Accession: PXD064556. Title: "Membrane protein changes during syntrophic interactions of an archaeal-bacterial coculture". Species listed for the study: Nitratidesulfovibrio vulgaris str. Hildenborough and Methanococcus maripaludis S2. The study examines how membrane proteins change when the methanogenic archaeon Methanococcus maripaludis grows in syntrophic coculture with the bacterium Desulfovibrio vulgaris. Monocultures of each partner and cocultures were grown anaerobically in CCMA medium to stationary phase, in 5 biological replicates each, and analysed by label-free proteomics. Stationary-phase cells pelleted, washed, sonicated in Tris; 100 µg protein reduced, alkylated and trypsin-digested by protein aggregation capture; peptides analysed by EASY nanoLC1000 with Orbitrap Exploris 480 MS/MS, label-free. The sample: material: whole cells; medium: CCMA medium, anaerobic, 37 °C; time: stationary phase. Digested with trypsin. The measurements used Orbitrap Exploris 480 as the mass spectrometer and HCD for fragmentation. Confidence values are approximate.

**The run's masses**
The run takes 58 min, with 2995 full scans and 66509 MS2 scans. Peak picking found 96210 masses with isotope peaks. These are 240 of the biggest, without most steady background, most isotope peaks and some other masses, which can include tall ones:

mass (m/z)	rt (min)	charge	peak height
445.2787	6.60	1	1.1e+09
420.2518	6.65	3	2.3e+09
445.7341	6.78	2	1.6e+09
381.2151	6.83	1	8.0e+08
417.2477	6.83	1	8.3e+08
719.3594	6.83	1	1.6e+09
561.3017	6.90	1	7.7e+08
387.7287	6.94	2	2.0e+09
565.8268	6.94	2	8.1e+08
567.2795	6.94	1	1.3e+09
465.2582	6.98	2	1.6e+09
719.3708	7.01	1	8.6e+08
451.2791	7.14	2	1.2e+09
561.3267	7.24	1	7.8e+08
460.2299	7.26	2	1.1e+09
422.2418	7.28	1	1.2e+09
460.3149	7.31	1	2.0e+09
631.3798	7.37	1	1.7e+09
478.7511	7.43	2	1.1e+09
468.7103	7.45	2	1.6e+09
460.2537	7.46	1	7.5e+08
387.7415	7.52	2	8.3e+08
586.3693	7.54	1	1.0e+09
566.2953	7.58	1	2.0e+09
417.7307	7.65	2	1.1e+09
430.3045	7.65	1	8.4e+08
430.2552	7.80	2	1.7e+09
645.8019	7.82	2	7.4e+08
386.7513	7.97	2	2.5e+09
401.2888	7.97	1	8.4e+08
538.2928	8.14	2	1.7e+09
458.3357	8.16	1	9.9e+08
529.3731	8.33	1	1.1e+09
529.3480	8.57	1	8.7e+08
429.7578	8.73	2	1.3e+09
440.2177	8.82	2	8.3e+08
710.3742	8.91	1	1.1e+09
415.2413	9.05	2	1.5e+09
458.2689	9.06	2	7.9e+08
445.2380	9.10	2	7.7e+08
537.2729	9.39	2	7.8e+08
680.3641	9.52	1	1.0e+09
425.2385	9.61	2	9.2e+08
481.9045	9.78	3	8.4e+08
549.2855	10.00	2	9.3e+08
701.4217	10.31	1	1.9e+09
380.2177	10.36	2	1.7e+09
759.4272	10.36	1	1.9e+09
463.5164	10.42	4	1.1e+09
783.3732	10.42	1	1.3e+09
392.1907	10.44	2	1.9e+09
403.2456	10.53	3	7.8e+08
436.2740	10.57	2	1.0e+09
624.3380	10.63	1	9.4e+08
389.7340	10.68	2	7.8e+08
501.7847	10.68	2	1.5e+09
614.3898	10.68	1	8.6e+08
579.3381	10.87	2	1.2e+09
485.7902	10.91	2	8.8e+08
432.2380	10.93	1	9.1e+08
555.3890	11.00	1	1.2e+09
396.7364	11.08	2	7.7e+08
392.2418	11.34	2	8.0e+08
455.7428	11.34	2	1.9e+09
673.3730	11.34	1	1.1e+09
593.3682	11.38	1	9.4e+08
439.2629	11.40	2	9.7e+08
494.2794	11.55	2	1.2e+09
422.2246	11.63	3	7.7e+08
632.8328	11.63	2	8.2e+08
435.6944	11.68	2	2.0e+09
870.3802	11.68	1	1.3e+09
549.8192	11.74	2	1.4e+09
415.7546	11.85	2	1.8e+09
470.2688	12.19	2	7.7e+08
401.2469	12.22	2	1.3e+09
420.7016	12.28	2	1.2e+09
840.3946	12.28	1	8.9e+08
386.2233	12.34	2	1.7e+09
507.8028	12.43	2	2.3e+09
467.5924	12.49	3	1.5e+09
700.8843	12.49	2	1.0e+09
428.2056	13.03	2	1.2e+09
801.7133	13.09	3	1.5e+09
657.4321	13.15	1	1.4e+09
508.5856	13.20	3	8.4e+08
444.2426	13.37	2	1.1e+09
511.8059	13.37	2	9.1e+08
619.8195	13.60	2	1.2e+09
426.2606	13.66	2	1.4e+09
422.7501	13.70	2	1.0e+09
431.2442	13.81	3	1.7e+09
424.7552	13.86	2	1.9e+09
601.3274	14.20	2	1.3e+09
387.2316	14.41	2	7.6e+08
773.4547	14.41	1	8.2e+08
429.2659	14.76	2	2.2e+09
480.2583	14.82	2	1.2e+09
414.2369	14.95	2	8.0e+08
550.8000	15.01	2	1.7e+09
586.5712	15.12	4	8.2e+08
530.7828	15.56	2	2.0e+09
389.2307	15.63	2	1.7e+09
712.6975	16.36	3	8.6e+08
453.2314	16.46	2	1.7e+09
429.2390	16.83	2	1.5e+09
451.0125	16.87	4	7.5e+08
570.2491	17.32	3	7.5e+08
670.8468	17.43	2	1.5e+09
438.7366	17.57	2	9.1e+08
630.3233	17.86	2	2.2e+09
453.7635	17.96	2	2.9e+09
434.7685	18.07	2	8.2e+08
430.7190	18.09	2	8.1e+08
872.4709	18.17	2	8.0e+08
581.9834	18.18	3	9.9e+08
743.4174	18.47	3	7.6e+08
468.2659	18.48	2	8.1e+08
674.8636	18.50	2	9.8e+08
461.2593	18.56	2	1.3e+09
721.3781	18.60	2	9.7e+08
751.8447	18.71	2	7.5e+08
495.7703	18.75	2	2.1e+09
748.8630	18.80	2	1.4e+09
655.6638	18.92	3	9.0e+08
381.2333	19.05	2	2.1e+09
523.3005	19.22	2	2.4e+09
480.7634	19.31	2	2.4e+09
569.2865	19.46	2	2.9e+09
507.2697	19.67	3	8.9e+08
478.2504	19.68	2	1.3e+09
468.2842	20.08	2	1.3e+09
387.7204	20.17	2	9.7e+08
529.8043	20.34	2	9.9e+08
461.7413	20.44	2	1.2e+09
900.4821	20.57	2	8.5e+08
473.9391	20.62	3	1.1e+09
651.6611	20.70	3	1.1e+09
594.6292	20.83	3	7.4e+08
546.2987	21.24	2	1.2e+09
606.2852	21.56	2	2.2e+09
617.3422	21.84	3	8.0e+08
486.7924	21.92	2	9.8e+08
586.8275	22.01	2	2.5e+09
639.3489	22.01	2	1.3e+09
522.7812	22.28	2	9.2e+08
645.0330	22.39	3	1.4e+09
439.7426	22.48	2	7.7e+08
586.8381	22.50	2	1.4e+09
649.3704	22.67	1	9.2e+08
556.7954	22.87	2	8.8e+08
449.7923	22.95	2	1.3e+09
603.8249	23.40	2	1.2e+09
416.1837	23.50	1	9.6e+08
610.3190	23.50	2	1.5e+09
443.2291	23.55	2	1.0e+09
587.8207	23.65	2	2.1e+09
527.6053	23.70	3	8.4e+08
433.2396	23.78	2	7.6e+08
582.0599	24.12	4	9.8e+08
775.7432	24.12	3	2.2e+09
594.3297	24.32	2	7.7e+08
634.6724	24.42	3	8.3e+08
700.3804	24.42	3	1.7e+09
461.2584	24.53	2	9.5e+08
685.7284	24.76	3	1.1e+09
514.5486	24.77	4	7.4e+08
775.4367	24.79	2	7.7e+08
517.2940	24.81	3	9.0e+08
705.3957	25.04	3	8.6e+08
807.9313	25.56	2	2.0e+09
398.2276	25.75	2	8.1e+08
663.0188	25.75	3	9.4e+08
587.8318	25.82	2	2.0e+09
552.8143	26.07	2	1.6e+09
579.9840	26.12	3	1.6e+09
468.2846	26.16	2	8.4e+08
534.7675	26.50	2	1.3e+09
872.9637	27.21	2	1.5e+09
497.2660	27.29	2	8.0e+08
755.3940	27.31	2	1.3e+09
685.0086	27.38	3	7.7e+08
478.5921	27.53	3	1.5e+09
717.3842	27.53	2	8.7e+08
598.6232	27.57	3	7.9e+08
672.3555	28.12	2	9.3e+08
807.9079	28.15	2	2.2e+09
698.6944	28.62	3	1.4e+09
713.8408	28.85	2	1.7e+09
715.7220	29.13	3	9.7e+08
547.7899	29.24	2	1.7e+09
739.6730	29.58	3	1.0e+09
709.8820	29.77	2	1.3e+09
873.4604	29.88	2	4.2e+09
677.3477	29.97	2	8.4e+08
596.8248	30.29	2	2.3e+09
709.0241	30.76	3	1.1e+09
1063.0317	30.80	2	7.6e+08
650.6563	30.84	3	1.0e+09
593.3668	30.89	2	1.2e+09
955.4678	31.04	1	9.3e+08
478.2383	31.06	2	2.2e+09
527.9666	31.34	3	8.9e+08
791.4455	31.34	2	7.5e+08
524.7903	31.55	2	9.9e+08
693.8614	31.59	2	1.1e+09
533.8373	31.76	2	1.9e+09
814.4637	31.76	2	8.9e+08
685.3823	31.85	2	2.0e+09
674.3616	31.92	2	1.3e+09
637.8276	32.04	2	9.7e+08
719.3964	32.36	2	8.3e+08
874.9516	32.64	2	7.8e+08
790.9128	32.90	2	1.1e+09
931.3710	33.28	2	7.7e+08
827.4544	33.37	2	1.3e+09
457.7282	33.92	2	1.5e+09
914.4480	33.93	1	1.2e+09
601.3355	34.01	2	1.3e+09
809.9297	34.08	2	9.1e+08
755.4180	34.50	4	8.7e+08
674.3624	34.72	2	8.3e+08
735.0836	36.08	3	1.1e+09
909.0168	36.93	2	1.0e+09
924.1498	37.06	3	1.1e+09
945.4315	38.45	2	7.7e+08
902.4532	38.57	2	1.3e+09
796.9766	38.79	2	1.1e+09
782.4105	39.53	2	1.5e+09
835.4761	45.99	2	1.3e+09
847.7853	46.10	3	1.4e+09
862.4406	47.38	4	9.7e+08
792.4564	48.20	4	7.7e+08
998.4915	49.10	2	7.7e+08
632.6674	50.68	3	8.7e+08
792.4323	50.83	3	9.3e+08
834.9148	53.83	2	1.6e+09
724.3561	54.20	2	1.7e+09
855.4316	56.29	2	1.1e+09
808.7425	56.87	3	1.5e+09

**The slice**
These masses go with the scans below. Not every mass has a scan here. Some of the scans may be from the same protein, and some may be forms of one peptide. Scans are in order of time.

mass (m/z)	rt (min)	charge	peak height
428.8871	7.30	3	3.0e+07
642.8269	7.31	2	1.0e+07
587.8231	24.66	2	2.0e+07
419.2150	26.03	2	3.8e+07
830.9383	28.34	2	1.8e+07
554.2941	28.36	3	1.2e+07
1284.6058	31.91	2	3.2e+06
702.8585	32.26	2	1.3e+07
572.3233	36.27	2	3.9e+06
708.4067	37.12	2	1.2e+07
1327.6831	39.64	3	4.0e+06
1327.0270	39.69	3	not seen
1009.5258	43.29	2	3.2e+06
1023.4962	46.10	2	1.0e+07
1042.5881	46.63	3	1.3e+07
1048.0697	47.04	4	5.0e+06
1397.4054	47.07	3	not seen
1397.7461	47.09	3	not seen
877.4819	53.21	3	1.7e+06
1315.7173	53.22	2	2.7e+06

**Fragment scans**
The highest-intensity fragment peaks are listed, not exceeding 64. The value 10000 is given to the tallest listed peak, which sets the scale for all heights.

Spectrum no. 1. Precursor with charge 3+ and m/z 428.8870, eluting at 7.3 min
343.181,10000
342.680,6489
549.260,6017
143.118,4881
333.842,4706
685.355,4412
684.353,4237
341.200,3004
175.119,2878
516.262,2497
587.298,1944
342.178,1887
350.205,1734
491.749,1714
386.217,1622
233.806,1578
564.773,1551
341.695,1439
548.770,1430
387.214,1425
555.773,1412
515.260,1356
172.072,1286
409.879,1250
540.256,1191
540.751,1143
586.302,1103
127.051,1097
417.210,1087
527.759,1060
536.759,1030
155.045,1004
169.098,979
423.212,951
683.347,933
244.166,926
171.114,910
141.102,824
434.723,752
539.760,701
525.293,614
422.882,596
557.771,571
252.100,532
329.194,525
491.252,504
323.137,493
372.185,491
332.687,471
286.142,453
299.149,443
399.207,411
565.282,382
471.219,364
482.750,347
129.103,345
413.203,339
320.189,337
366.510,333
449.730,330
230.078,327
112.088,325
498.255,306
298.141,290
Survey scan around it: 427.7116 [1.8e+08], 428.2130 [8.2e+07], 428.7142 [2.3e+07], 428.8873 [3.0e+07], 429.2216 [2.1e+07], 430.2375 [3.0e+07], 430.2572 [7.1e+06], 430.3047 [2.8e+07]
Putative peptide: GLDNADRRPDR
Probability: 0.98
Peak annotations:
112.09 → immonium R-NH3
143.12 → a2
171.11 → b2
175.12 → y1
286.14 → b3
333.84 → y8 3+
341.20 → y5-H2O 2+
341.70 → y5-NH3 2+
350.21 → y5 2+
372.19 → y9 3+
399.21 → y6-NH3 2+
409.88 → y10 3+
422.88 → precursor-H2O 3+
423.21 → precursor-NH3 3+
434.72 → y7-NH3 2+
449.73 → b8 2+
471.22 → b5
491.25 → y8-H2O 2+
491.75 → y8-NH3 2+
498.26 → b9 2+
525.29 → y4-H2O
548.77 → y9-H2O 2+
549.26 → y9-NH3 2+
555.77 → b10 2+
557.77 → y9 2+

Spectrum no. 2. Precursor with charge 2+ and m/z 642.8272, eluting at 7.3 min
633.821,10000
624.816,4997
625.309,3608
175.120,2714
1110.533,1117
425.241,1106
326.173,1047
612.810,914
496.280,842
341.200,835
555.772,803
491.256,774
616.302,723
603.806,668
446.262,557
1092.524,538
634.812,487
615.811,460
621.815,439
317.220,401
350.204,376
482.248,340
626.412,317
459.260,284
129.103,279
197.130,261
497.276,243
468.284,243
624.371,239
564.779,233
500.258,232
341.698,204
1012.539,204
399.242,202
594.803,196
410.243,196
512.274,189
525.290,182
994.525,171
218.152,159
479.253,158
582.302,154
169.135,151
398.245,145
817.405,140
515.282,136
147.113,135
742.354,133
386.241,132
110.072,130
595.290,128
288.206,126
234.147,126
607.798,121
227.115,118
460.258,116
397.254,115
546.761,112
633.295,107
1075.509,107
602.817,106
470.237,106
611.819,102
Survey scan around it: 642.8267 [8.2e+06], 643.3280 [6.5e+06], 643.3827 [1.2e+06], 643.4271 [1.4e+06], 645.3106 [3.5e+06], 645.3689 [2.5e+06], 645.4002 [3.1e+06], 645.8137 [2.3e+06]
The same neutral mass as scan 1, in a different charge state and at about the same time. The peaks in common include scan 1's b10 2+, y1 and y5 2+.
Putative peptide: GLDNADRRPDR
Probability: 0.85
Peak annotations:
175.12 → y1
341.20 → y5-H2O 2+
350.20 → y5 2+
491.26 → y8-H2O 2+
500.26 → y8 2+
525.29 → y4-H2O
546.76 → b10-H2O 2+
555.77 → b10 2+
633.82 → precursor-H2O 2+
742.35 → b7
1092.52 → b10-H2O
1110.53 → b10

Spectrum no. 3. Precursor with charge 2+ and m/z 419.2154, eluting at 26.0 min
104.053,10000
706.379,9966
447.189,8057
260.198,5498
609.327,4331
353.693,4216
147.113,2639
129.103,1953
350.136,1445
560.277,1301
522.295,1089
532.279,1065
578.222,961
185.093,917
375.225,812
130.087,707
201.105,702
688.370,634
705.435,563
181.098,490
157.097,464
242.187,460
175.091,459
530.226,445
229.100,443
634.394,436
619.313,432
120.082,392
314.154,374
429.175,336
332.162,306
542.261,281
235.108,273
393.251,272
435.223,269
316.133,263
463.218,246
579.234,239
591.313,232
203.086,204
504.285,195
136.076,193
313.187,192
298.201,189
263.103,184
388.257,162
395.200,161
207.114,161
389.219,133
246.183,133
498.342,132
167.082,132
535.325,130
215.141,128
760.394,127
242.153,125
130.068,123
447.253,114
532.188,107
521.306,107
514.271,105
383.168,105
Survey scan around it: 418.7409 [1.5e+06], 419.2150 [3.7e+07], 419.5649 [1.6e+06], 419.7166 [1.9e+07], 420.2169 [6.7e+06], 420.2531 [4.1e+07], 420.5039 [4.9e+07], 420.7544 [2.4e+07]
Putative peptide: MPSFDIK
Probability: 0.99
Peak annotations:
104.05 → immonium M
120.08 → immonium F
129.10 → y1-H2O
130.09 → y1-NH3
147.11 → y1
157.10 → PS-CO internal
167.08 → PS-H2O internal
185.09 → PS internal
201.11 → a2
207.11 → SF-CO internal
229.10 → b2
235.11 → SF internal
242.19 → y2-H2O
260.20 → y2
263.10 → FD internal
314.15 → PSF-H2O internal
316.13 → b3
332.16 → PSF internal
350.14 → SFD internal
353.69 → y6 2+
375.23 → y3
447.19 → PSFD internal
463.22 → SFDI internal
504.29 → y4-H2O
522.30 → y4
560.28 → PSFDI internal
591.31 → y5-H2O
609.33 → y5
688.37 → y6-H2O
706.38 → y6
Probably mixed in: MALQFVK, 2+, precursor 418.74. Ions: b2 203.09, y2 246.18, y3 393.25, y4 521.31, y5 634.39, y6 705.44

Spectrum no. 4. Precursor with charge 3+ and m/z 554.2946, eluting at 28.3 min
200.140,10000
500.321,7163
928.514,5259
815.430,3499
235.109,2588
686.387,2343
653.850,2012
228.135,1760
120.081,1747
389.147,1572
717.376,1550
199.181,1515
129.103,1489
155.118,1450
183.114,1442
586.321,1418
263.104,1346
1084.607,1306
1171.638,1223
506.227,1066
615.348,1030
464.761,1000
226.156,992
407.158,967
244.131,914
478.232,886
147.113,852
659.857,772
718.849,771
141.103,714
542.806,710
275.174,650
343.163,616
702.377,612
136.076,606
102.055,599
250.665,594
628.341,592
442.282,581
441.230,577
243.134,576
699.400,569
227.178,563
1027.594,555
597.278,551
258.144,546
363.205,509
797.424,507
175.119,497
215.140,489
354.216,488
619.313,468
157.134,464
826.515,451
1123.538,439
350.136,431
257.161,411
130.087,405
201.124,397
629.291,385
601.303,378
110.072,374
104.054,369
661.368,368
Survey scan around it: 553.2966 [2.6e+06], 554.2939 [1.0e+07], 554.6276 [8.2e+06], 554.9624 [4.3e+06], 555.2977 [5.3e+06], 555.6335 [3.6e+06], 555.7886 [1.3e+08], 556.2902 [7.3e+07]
Putative peptide: NIDFSGVLEADPKQK
Probability: 0.99
Peak annotations:
102.06 → immonium E
120.08 → immonium F
129.10 → y1-H2O
130.09 → y1-NH3
147.11 → y1
200.14 → a2
215.14 → LE-CO internal
226.16 → PK internal
228.14 → b2
235.11 → FS internal
243.13 → LE internal
244.13 → SGV internal
250.67 → y4 2+
257.16 → y2-H2O
258.14 → y2-NH3
263.10 → DF internal
275.17 → y2
343.16 → b3
350.14 → DFS internal
354.22 → PKQ internal
407.16 → DFSG internal
464.76 → y8 2+
500.32 → y4
542.81 → y10 2+
586.32 → y11 2+
615.35 → y5
659.86 → y12 2+
686.39 → y6
717.38 → y13 2+
797.42 → y7-H2O
815.43 → y7
928.51 → y8
1084.61 → y10
1171.64 → y11

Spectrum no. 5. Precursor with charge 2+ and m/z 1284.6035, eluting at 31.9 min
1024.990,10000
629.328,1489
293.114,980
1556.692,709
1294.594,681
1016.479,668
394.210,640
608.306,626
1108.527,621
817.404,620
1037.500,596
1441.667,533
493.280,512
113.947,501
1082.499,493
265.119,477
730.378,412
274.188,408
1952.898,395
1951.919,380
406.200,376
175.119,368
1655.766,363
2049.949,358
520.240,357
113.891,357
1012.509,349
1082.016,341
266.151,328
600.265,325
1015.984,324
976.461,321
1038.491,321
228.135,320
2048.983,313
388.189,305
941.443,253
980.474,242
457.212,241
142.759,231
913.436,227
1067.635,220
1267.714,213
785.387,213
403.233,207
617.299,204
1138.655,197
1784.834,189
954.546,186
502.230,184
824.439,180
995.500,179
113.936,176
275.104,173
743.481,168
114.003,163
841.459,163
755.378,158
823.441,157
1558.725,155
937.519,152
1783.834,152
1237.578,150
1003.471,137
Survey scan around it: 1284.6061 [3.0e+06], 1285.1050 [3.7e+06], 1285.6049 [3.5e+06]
Putative peptide: EYLNPPAQVDFGEAGYSTPEEVR
Probability: 0.99
Peak annotations:
175.12 → y1
228.14 → LN internal
265.12 → a2
266.15 → PPA internal
274.19 → y2
275.10 → b2-H2O
293.11 → b2
388.19 → b3-H2O
394.21 → PPAQ internal
403.23 → y3
406.20 → b3
493.28 → PPAQV internal
502.23 → b4-H2O
520.24 → b4
600.27 → b5-NH3
608.31 → PPAQVD internal
617.30 → b5
629.33 → y5
730.38 → y6
785.39 → b7
817.40 → y7
913.44 → b8
976.46 → y18 2+
980.47 → y8
995.50 → b9-NH3
1012.51 → b9
1015.98 → y19-H2O 2+
1016.48 → y19-NH3 2+
1024.99 → y19 2+
1037.50 → y9
1082.02 → y20 2+
1108.53 → y10
1237.58 → y11
1294.59 → y12
1441.67 → y13
1556.69 → y14
1655.77 → y15
1783.83 → y16
1784.83 → y16 isotope
1951.92 → y18
2048.98 → y19

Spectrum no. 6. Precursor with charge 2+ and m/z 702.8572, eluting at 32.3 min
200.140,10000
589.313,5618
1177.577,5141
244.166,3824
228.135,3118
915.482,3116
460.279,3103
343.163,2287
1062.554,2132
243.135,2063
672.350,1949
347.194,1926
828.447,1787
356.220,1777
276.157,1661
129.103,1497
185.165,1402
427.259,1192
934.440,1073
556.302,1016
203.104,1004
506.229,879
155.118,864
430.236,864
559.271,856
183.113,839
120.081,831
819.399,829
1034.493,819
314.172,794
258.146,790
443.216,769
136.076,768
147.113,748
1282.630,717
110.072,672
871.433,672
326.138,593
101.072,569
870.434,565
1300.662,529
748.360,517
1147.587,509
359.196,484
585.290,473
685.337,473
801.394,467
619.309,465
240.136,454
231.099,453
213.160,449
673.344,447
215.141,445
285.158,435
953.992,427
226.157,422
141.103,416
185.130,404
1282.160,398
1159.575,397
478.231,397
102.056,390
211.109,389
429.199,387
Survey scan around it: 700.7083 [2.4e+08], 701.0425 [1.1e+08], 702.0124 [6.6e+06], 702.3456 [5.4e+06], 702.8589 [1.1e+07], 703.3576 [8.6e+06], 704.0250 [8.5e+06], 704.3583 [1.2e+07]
Against scan 4, this peptide measures about 256.16 Da lighter. The peaks in common include that scan's b2, b3 and y1. Moved by the same mass: scan 4's y4 to 244.17 (y2 here), y5 to 359.20 (y3 here), y6 to 430.24 (y4 here), y7 to 559.27 (y5 here), y10 to 828.45 (y8 here).
Putative peptide: NIDFSGVLEADPK
Probability: 0.99
Peak annotations:
102.06 → immonium E
120.08 → immonium F
129.10 → y1-H2O
147.11 → y1
185.17 → VL-CO internal
200.14 → a2
211.11 → b2-NH3
213.16 → VL internal
215.14 → LE-CO internal
226.16 → y2-H2O
228.14 → b2
243.14 → LE internal
244.17 → y2
314.17 → LEA internal
326.14 → b3-NH3
343.16 → b3
359.20 → y3
429.20 → LEAD internal
430.24 → y4
559.27 → y5
828.45 → y8
915.48 → y9
1062.55 → y10
1159.58 → y11-H2O
1177.58 → y11

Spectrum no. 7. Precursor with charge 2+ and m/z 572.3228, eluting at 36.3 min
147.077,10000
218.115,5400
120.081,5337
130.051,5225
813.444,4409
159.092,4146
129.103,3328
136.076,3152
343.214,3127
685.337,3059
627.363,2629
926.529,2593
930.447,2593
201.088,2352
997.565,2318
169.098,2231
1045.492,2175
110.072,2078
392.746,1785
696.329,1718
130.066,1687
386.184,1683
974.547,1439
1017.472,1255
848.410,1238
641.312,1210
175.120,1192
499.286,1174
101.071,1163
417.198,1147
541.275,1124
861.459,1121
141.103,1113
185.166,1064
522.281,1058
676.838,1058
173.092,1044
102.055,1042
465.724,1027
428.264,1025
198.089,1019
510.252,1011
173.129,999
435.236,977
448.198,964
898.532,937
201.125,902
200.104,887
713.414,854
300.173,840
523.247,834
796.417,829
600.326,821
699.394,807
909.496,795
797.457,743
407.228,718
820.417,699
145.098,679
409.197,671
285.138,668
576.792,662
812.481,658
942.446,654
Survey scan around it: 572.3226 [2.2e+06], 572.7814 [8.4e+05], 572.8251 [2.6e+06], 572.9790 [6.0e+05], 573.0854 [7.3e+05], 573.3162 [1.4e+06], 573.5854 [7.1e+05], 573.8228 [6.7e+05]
Putative peptide: KLWAQWLAQ
Probability: 0.99
Peak annotations:
101.07 → immonium Q
130.05 → y1-NH3
147.08 → y1
159.09 → immonium W
200.10 → y2-H2O
201.09 → y2-NH3
218.12 → y2
386.18 → WAQ internal
407.23 → b6 2+
428.26 → b3
499.29 → b8 2+
627.36 → b5
796.42 → b6-NH3
813.44 → b6
898.53 → a7
909.50 → b7-NH3
926.53 → b7
997.57 → b8
Probably mixed in: RKEWIVVTAWSPHWMFGR, 4+, precursor 572.30. Ions: y1 175.12, y4 510.25, b4 600.33, y5 696.33, b5 713.41, b6 812.48, y7 930.45, y8 1017.47

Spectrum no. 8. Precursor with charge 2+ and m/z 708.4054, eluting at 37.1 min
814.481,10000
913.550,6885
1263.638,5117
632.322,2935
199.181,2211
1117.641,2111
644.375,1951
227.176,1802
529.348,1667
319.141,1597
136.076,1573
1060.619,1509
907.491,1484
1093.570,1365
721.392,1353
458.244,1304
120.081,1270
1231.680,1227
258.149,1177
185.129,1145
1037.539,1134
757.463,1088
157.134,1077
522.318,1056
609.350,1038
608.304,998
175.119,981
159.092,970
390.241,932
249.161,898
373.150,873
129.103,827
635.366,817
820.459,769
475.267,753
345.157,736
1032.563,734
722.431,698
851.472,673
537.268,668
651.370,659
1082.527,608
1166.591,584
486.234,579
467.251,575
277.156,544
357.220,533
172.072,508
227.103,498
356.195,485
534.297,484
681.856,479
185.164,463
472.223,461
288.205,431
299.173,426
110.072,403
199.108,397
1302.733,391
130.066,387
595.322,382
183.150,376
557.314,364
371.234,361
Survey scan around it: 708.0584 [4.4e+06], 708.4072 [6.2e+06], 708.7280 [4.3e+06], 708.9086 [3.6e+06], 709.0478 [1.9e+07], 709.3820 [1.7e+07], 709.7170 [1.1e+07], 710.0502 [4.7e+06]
Putative peptide: LANGFVGIDLQLR
Probability: 0.99
Peak annotations:
120.08 → immonium F
157.13 → a2
172.07 → NG internal
175.12 → y1
185.13 → b2
288.21 → y2
299.17 → b3
319.14 → NGF internal
356.20 → b4
486.23 → b5-NH3
529.35 → y4
644.38 → y5
757.46 → y6
814.48 → y7
913.55 → y8
1060.62 → y9
1117.64 → y10
1231.68 → y11
1302.73 → y12
Probably mixed in: IIYLSGLVPEGEELSPHLR, 3+, precursor 708.06. Ions: b2 227.18, b3 390.24, y4 522.32, y5 609.35, y6 722.43, y7 851.47, y9 1037.54, y10 1166.59, y11 1263.64

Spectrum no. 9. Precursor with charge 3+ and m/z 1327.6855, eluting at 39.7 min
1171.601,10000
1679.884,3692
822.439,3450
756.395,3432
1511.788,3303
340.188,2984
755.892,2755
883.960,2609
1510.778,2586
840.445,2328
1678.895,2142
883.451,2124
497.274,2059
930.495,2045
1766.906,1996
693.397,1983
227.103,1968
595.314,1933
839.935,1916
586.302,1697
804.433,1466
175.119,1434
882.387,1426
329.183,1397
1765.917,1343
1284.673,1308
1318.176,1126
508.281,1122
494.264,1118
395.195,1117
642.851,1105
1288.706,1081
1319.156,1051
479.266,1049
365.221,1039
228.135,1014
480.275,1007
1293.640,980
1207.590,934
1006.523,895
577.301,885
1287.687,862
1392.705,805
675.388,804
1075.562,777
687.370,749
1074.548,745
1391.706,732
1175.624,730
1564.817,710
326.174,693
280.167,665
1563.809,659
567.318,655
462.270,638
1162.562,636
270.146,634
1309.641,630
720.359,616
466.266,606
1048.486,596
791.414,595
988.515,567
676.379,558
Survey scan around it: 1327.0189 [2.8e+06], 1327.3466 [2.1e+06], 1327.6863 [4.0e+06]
Putative peptide: VQTPAPVEPSPALGEDDPSLLVSPAPELPGSPIEESTVR isolated at M+3
Probability: 0.90
Peak annotations:
175.12 → y1
227.10 → EP internal
228.14 → b2
270.15 → TPA internal
326.17 → PVE internal
329.18 → b3
340.19 → PEL internal
365.22 → PAPV internal
395.20 → PAPE internal
462.27 → y4
466.27 → PSPAL internal
479.27 → b5-H2O
494.26 → PAPVE internal
497.27 → b5
508.28 → PAPEL internal
577.30 → b6-NH3
586.30 → y11 2+
642.85 → y12 2+
675.39 → b7-H2O
676.38 → b7-NH3
693.40 → b7
720.36 → y6
755.89 → y14 2+
756.40 → y14 2+ isotope
791.41 → y15 2+
804.43 → b8-H2O
822.44 → b8
839.94 → y16 2+
883.45 → y17 2+
883.96 → y17 2+ isotope
930.50 → y8
988.52 → b10-H2O
1006.52 → b10
1074.55 → y10
1171.60 → y11
1284.67 → y12
1287.69 → b13
1510.78 → y14
1511.79 → y14 isotope
1563.81 → y15-H2O
1564.82 → y15-H2O isotope
1678.90 → y16
1679.88 → y16 isotope
1765.92 → y17
1766.91 → y17 isotope

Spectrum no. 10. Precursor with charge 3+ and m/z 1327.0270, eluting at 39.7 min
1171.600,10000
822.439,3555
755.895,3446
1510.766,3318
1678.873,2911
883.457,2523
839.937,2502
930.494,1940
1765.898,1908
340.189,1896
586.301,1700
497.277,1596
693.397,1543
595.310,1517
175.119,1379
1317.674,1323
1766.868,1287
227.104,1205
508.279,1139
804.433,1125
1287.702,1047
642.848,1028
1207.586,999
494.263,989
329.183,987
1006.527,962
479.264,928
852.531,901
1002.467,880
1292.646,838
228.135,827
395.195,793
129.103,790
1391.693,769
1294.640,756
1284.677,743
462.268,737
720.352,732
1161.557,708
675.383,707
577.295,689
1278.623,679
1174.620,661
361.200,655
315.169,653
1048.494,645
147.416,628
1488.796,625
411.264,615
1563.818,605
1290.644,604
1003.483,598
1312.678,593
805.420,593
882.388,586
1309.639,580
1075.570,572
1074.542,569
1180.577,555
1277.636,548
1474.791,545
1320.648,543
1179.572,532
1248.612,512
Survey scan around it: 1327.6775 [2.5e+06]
Putative peptide: VQTPAPVEPSPALGEDDPSLLVSPAPELPGSPIEESTVR isolated at M+1
Probability: 0.99
Peak annotations:
175.12 → y1
227.10 → EP internal
228.14 → b2
329.18 → b3
340.19 → PEL internal
395.20 → PAPE internal
411.26 → PSLL internal
462.27 → y4
479.26 → b5-H2O
494.26 → PAPVE internal
497.28 → b5
508.28 → PAPEL internal
577.30 → b6-NH3
586.30 → y11 2+
642.85 → y12 2+
675.38 → b7-H2O
693.40 → b7
720.35 → y6
755.90 → y14 2+
804.43 → b8-H2O
805.42 → b8-NH3
822.44 → b8
839.94 → y16 2+
883.46 → y17 2+
930.49 → y8
1006.53 → b10
1074.54 → y10
1171.60 → y11
1174.62 → b12
1284.68 → y12
1287.70 → b13
1317.67 → y25 2+
1510.77 → y14
1563.82 → y15-H2O
1678.87 → y16
1765.90 → y17

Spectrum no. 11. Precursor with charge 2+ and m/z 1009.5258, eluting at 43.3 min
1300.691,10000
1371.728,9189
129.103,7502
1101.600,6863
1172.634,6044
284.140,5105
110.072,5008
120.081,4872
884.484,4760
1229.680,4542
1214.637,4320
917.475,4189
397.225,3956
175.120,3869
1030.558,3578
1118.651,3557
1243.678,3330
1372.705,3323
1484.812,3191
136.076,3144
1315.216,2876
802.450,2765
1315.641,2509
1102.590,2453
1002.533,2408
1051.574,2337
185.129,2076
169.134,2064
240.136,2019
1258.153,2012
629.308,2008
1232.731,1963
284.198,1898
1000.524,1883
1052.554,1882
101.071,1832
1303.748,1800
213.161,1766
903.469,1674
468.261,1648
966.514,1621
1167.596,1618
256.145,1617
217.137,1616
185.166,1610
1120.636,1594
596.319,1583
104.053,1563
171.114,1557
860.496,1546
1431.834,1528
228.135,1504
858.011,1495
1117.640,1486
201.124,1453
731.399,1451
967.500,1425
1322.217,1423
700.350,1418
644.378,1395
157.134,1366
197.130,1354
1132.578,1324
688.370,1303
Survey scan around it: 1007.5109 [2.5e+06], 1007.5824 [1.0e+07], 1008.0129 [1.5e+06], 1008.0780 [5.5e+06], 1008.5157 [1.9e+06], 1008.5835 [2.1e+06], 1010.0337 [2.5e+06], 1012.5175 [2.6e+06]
Putative peptide: SYPWLAGAAAIDASGEVLAR
Probability: 0.99
Peak annotations:
136.08 → immonium Y
175.12 → y1
284.20 → VLA internal
397.23 → PWL internal
468.26 → PWLA internal
596.32 → PWLAGA internal
629.31 → b5-H2O
644.38 → y6
700.35 → b6-H2O
731.40 → y7
802.45 → y8
884.48 → y18 2+
917.48 → y9
1000.52 → precursor-H2O 2+
1030.56 → y10
1101.60 → y11
1172.63 → y12
1243.68 → y13
1300.69 → y14
1371.73 → y15
1484.81 → y16

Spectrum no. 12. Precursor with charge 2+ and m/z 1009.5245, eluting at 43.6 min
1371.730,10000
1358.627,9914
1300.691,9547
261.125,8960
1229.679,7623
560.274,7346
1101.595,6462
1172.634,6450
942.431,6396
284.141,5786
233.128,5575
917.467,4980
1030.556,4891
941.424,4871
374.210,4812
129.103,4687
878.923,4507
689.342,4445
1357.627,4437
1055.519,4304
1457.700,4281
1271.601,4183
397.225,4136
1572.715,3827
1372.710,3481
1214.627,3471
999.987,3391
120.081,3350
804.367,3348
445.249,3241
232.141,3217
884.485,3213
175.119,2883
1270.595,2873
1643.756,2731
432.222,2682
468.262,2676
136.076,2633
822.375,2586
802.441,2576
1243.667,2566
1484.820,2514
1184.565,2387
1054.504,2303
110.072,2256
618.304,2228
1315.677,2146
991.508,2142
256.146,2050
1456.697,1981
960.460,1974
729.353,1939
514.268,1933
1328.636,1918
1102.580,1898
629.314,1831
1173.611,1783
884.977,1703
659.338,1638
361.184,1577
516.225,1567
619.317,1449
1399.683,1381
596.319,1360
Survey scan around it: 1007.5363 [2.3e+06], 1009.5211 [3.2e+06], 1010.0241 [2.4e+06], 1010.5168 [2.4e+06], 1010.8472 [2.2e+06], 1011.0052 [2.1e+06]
Same precursor as scan 11 and at about the same time. Recurring here: that scan's y10, y11, y12, y13, y14, y15, y16 and y18 2+.
Putative peptide: SYPWLAGAAAIDASGEVLAR
Probability: 0.99
Peak annotations:
136.08 → immonium Y
175.12 → y1
397.23 → PWL internal
468.26 → PWLA internal
516.23 → b4-H2O
596.32 → PWLAGA internal
629.31 → b5-H2O
802.44 → y8
884.49 → y18 2+
917.47 → b9
1030.56 → y10
1101.60 → y11
1172.63 → y12
1243.67 → y13
1300.69 → y14
1371.73 → y15
1484.82 → y16

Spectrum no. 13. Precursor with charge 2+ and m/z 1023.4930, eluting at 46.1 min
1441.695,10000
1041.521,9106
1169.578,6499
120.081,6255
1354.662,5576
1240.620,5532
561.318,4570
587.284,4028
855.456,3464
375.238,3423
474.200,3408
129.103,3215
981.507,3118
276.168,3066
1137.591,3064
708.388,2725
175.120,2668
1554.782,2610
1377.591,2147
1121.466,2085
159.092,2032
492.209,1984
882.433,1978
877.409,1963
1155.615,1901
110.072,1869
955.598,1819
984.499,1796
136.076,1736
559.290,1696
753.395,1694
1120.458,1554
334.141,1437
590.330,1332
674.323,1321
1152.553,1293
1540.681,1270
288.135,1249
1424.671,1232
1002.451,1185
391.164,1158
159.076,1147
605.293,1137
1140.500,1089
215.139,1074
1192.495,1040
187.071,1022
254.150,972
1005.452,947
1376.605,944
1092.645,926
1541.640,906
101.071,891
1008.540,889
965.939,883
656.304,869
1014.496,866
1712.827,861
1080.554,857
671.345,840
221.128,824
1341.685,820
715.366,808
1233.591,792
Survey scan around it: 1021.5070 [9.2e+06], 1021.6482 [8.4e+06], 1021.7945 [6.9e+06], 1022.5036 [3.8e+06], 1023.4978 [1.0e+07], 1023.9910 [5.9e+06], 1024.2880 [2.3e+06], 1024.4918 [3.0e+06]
Putative peptide: DAFGTLSNAQGEFFWVTR
Probability: 0.99
Peak annotations:
101.07 → immonium Q
120.08 → immonium F
159.08 → a2
159.09 → immonium W
175.12 → y1
187.07 → b2
215.14 → TL internal
276.17 → y2
334.14 → b3
375.24 → y3
391.16 → b4
474.20 → b5-H2O
492.21 → b5
561.32 → y4
587.28 → b6-H2O
605.29 → b6
674.32 → b7-H2O
708.39 → y5
855.46 → y6
877.41 → b9
984.50 → y7
1014.50 → precursor-H2O 2+
1041.52 → y8
1152.55 → y9-NH3
1169.58 → y9
1240.62 → y10
1354.66 → y11
1424.67 → y12-NH3
1441.70 → y12
1554.78 → y13
Probably mixed in: VGEGPFPTEMSLQEAEDLGVVEYGTVTGR, 3+, precursor 1023.17. Ions: y6 590.33, y7 753.40, y8 882.43, y9 981.51, y11 1137.59

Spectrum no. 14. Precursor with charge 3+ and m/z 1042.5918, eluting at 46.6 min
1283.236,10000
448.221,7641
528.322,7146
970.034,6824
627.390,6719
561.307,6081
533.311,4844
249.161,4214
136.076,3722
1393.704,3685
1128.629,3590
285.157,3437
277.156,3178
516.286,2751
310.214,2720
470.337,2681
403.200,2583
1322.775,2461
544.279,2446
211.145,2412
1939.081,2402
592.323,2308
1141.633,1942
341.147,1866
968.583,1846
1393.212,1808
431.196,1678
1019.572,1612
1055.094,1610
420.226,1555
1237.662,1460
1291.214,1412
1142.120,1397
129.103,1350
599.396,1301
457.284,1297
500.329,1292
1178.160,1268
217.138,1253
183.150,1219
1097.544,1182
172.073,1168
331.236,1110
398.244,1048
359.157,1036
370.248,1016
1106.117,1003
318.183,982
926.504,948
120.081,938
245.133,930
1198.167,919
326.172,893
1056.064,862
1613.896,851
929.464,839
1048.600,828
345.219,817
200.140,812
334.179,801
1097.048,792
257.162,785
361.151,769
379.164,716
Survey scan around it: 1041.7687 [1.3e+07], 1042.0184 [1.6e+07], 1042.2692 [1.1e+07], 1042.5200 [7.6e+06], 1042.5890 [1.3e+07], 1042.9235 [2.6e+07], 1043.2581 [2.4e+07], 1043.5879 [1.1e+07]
Putative peptide: YIGNIPLVFAVPVEGSFPEKPEQLAVLAK
Probability: 0.90
Peak annotations:
120.08 → immonium F
129.10 → y1-H2O
136.08 → immonium Y
172.07 → GN internal
183.15 → IP-CO internal
200.14 → y2-H2O
211.15 → IP internal
249.16 → a2
277.16 → b2
285.16 → IGN internal
310.21 → PLV internal
318.18 → VFA internal
326.17 → PVE internal
331.24 → y3
334.18 → b3
398.24 → IGNI internal
420.23 → a4
431.20 → b4-NH3
448.22 → b4
457.28 → PLVF internal
528.32 → PLVFA internal
533.31 → a5
544.28 → b5-NH3
561.31 → b5
627.39 → PLVFAV internal
968.58 → y9
970.03 → y18 2+
1019.57 → y19 2+
1055.09 → y20 2+
1128.63 → y21 2+
1178.16 → y22 2+
1283.24 → y24 2+
1322.78 → y12
1613.90 → y15
1939.08 → y18

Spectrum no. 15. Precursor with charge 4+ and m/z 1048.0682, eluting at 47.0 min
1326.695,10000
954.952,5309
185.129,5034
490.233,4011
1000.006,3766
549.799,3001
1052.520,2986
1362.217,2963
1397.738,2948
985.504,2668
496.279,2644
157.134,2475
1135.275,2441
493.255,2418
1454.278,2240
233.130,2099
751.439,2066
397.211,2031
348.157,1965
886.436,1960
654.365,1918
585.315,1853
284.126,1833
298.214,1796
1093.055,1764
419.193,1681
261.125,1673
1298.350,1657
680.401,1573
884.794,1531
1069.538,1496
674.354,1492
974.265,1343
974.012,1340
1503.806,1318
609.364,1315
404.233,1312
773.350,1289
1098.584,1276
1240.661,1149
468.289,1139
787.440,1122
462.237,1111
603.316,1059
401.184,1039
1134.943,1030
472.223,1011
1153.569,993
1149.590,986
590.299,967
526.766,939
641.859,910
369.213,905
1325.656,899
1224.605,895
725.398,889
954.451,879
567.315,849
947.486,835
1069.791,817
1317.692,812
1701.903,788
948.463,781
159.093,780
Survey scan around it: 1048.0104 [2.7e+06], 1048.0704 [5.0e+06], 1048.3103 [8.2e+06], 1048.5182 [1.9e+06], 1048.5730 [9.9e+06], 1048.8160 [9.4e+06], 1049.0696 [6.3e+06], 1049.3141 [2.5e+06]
Putative peptide: ALLPYSAAPADIVIAAPSGILWPGKYDITATPLHDADWAK
Probability: 0.90
Peak annotations:
157.13 → a2
159.09 → immonium W
185.13 → b2
233.13 → PY-CO internal
261.13 → PY internal
284.13 → PAD internal
298.21 → b3
348.16 → PYS internal
397.21 → PADI internal
404.23 → y3
419.19 → PYSA internal
468.29 → PSGIL internal
490.23 → PYSAA internal
496.28 → PADIV internal
526.77 → y9 2+
590.30 → y5
609.36 → PADIVI internal
654.37 → PSGILW internal
674.35 → PGKYDI internal
787.44 → b8
884.79 → y24 3+
1000.01 → y18 2+
1052.52 → y9
1093.06 → y19 2+
1134.94 → y32 3+
1135.28 → y32 3+ isotope
1149.59 → y20 2+
1153.57 → y10
1224.61 → y11
1317.69 → y24-H2O 2+
1325.66 → y12
1326.70 → y24 2+
1362.22 → y25 2+
1397.74 → y26 2+
1454.28 → y27 2+
1503.81 → y28 2+
1701.90 → y32 2+

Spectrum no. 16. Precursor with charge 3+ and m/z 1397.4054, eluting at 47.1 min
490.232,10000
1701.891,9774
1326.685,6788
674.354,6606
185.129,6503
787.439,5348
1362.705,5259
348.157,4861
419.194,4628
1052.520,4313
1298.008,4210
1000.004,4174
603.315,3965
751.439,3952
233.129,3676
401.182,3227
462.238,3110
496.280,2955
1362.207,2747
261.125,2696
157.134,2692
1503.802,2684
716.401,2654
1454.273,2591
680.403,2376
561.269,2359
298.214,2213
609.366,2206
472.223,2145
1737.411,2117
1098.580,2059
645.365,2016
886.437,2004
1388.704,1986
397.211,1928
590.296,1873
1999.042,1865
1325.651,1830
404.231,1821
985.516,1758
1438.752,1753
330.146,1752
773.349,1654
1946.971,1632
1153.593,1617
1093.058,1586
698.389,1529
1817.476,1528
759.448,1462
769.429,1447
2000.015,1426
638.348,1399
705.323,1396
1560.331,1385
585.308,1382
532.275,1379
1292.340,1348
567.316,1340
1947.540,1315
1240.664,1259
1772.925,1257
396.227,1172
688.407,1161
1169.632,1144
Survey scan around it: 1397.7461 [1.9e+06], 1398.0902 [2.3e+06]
Putative peptide: ALLPYSAAPADIVIAAPSGILWPGKYDITATPLHDADWAK isolated at M+1
Probability: 0.90
Peak annotations:
157.13 → a2
185.13 → b2
233.13 → PY-CO internal
261.13 → PY internal
298.21 → b3
330.15 → PYS-H2O internal
348.16 → PYS internal
397.21 → PADI internal
404.23 → y3
419.19 → PYSA internal
490.23 → PYSAA internal
496.28 → PADIV internal
561.27 → PGKYD internal
590.30 → y5
609.37 → PADIVI internal
645.37 → b6
674.35 → PGKYDI internal
688.41 → a7
698.39 → b7-H2O
705.32 → y6
716.40 → b7
759.45 → a8
769.43 → b8-H2O
787.44 → b8
1000.00 → y18 2+
1052.52 → y9
1093.06 → y19 2+
1298.01 → y37 3+
1325.65 → y12
1326.69 → y24 2+
1362.21 → y25 2+
1362.71 → y25 2+ isotope
1388.70 → y26-H2O 2+
1438.75 → y13
1454.27 → y27 2+
1503.80 → y28 2+
1560.33 → y29 2+
1701.89 → y32 2+
1737.41 → y33 2+
1772.93 → y34 2+

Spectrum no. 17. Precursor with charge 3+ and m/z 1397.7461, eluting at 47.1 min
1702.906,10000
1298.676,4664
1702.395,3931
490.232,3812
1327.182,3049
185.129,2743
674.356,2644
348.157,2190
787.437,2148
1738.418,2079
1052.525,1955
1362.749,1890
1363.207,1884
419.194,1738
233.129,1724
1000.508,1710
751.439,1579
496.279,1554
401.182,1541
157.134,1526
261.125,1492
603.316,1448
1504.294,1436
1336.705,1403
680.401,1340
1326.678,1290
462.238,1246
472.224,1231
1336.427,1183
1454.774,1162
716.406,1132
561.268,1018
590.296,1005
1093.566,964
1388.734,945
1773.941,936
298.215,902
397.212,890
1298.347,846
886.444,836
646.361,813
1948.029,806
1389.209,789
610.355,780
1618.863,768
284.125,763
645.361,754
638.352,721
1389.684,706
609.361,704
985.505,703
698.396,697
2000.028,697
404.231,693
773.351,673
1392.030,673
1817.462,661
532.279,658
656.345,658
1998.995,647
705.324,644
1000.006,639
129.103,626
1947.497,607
Putative peptide: ALLPYSAAPADIVIAAPSGILWPGKYDITATPLHDADWAK isolated at M+2
Probability: 0.90
Peak annotations:
129.10 → y1-H2O
157.13 → a2
185.13 → b2
298.22 → b3
404.23 → y3
590.30 → y5
645.36 → b6
646.36 → b6 isotope
698.40 → b7-H2O
705.32 → y6
716.41 → b7
787.44 → b8
1000.01 → y18 2+
1000.51 → y18 2+ isotope
1052.53 → y9
1326.68 → y24 2+
1327.18 → y24 2+ isotope
1388.73 → y26-H2O 2+
1389.21 → y26-NH3 2+
1999.00 → y18

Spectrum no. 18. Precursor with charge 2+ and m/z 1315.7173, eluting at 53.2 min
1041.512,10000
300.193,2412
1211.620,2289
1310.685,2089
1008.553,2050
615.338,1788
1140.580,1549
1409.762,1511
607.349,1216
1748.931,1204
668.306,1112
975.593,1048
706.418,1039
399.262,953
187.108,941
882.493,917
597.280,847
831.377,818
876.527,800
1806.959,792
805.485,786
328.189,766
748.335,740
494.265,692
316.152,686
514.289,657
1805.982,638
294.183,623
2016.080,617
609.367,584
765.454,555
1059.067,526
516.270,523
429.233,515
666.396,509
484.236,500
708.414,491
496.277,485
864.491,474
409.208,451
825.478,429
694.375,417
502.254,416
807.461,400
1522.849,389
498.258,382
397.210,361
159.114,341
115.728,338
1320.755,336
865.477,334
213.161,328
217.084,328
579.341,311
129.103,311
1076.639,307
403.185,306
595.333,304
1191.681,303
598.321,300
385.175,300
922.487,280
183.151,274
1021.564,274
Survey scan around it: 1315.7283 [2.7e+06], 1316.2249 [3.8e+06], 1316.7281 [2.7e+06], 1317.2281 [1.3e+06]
Putative peptide: SVIVDTPLGPEIVVAVPLYAGMDFK
Probability: 0.99
Peak annotations:
129.10 → y1-H2O
159.11 → a2
187.11 → b2
213.16 → VI internal
217.08 → DT internal
294.18 → y2
300.19 → b3
316.15 → VDT internal
328.19 → IVD internal
397.21 → LGPE internal
399.26 → b4
409.21 → y3
429.23 → IVDT internal
494.27 → PLGPE internal
496.28 → b5-H2O
514.29 → b5
597.28 → y5
607.35 → PLGPEI internal
609.37 → PEIVVA internal
615.34 → b6
668.31 → y6
694.38 → b7-H2O
807.46 → b8-H2O
825.48 → b8
831.38 → y7
864.49 → b9-H2O
882.49 → b9
1008.55 → y19 2+
1041.51 → y9
1059.07 → y20 2+
1140.58 → y10
1211.62 → y11
1310.69 → y12
1320.76 → b13
1409.76 → y13
1522.85 → y14
1748.93 → y16
1805.98 → y17
2016.08 → y19

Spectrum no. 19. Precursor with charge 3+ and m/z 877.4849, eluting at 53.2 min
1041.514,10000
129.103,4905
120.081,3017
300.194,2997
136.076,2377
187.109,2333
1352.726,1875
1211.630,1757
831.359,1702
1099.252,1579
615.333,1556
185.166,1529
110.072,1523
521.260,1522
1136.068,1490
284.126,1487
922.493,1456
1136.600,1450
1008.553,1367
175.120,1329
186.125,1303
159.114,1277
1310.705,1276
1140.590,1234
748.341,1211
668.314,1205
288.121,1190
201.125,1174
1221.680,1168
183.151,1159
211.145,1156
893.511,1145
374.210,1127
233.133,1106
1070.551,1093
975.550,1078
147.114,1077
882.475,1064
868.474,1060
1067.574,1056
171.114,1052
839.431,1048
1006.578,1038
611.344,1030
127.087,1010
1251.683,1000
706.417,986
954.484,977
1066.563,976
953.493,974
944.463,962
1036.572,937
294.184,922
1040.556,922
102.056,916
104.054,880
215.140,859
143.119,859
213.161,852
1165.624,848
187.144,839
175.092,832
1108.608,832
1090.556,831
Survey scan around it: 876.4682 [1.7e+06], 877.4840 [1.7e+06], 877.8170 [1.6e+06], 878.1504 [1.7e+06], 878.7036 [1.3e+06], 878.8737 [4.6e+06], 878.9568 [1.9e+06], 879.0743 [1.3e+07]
The same neutral mass as scan 18, in a different charge state and at about the same time. Shared peaks include scan 18's b6, y2, y6, y9, y10, y11, y12 and y19 2+.
Putative peptide: SVIVDTPLGPEIVVAVPLYAGMDFK
Probability: 0.99
Peak annotations:
102.06 → immonium E
104.05 → immonium M
120.08 → immonium F
129.10 → y1-H2O
136.08 → immonium Y
143.12 → LG-CO internal
147.11 → y1
159.11 → a2
171.11 → LG internal
183.15 → PL-CO internal
185.17 → VI-CO internal
187.11 → b2
211.15 → PL internal
213.16 → VI internal
284.13 → GPE internal
294.18 → y2
300.19 → b3
374.21 → PLY internal
521.26 → y9 2+
615.33 → b6
668.31 → y6
944.46 → y8
1008.55 → y19 2+
1041.51 → y9
1108.61 → b11
1140.59 → y10
1211.63 → y11
1221.68 → b12
1310.71 → y12

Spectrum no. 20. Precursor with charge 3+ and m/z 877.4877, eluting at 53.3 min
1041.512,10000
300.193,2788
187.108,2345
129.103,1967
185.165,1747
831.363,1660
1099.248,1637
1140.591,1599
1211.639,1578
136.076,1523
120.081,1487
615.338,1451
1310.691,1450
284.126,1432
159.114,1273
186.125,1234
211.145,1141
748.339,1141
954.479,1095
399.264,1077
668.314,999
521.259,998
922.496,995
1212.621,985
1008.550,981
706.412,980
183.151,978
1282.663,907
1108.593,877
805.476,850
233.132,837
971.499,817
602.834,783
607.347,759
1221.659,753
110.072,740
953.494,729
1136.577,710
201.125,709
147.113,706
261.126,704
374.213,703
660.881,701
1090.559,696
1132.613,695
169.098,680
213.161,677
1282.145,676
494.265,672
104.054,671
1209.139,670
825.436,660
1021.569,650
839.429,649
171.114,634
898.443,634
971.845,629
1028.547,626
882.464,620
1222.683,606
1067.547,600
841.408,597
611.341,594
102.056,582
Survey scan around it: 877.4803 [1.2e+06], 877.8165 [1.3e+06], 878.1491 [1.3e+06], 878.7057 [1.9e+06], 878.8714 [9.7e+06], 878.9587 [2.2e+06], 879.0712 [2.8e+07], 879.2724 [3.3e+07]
The same precursor as scan 19 and at about the same time. The peaks in common include scan 19's b11, y1, y6, y9, y9 2+, y10, y12 and y19 2+.
Putative peptide: SVIVDTPLGPEIVVAVPLYAGMDFK
Probability: 0.90
Peak annotations:
102.06 → immonium E
104.05 → immonium M
120.08 → immonium F
129.10 → y1-H2O
136.08 → immonium Y
147.11 → y1
159.11 → a2
169.10 → b2-H2O
171.11 → LG internal
183.15 → PL-CO internal
185.17 → VI-CO internal
187.11 → b2
211.15 → PL internal
213.16 → VI internal
284.13 → GPE internal
300.19 → b3
399.26 → b4
494.27 → PLGPE internal
521.26 → y9 2+
607.35 → PLGPEI internal
615.34 → b6
668.31 → y6
831.36 → y7
1008.55 → y19 2+
1041.51 → y9
1108.59 → b11
1140.59 → y10
1222.68 → y23 2+
1310.69 → y12

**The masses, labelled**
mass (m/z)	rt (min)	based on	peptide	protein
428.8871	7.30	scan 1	GLDNADRRPDR	Lipoprotein, putative (A0A0H3A795)
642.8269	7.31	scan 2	GLDNADRRPDR	Lipoprotein, putative (A0A0H3A795)
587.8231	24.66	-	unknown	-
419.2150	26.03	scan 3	MPSFDIK	Lipoprotein, putative (A0A0H3A795)
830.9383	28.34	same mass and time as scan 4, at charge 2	NIDFSGVLEADPKQK	Lipoprotein, putative (A0A0H3A795)
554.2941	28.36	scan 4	NIDFSGVLEADPKQK	Lipoprotein, putative (A0A0H3A795)
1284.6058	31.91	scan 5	EYLNPPAQVDFGEAGYSTPEEVR	Lipoprotein, putative (A0A0H3A795)
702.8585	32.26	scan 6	NIDFSGVLEADPK	Lipoprotein, putative (A0A0H3A795)
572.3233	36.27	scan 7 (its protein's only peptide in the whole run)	KLWAQWLAQ	Secondary thiamine-phosphate synthase enzyme (Q72ES0) (rests on one peptide)
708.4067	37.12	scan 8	LANGFVGIDLQLR	Lipoprotein, putative (A0A0H3A795)
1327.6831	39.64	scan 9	VQTPAPVEPSPALGEDDPSLLVSPAPELPGSPIEESTVR isolated at M+3	Lipoprotein, putative (A0A0H3A795)
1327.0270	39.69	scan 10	VQTPAPVEPSPALGEDDPSLLVSPAPELPGSPIEESTVR isolated at M+1	Lipoprotein, putative (A0A0H3A795)
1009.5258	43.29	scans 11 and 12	SYPWLAGAAAIDASGEVLAR	Lipoprotein, putative (A0A0H3A795)
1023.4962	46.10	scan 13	DAFGTLSNAQGEFFWVTR	Lipoprotein, putative (A0A0H3A795)
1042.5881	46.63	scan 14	YIGNIPLVFAVPVEGSFPEKPEQLAVLAK	Lipoprotein, putative (A0A0H3A795)
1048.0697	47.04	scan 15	ALLPYSAAPADIVIAAPSGILWPGKYDITATPLHDADWAK	Lipoprotein, putative (A0A0H3A795)
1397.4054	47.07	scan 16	ALLPYSAAPADIVIAAPSGILWPGKYDITATPLHDADWAK isolated at M+1	Lipoprotein, putative (A0A0H3A795)
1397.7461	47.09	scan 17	ALLPYSAAPADIVIAAPSGILWPGKYDITATPLHDADWAK isolated at M+2	Lipoprotein, putative (A0A0H3A795)
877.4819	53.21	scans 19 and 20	SVIVDTPLGPEIVVAVPLYAGMDFK	Lipoprotein, putative (A0A0H3A795)
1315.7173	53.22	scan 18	SVIVDTPLGPEIVVAVPLYAGMDFK	Lipoprotein, putative (A0A0H3A795)

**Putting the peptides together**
- Scans 1, 2, 3, 4, 5, 6, 8, 9, 10, 11, 12, 13, 14, 15, 16, 17, 18, 19 and 20: 12 peptides of Lipoprotein, putative (Dvul_1320, A0A0H3A795, Nitratidesulfovibrio vulgaris). These scans cover residues 39-74, 79-89, 98-139, 145-169, 180-219, 224-270 and 280-318 of its 318 residues.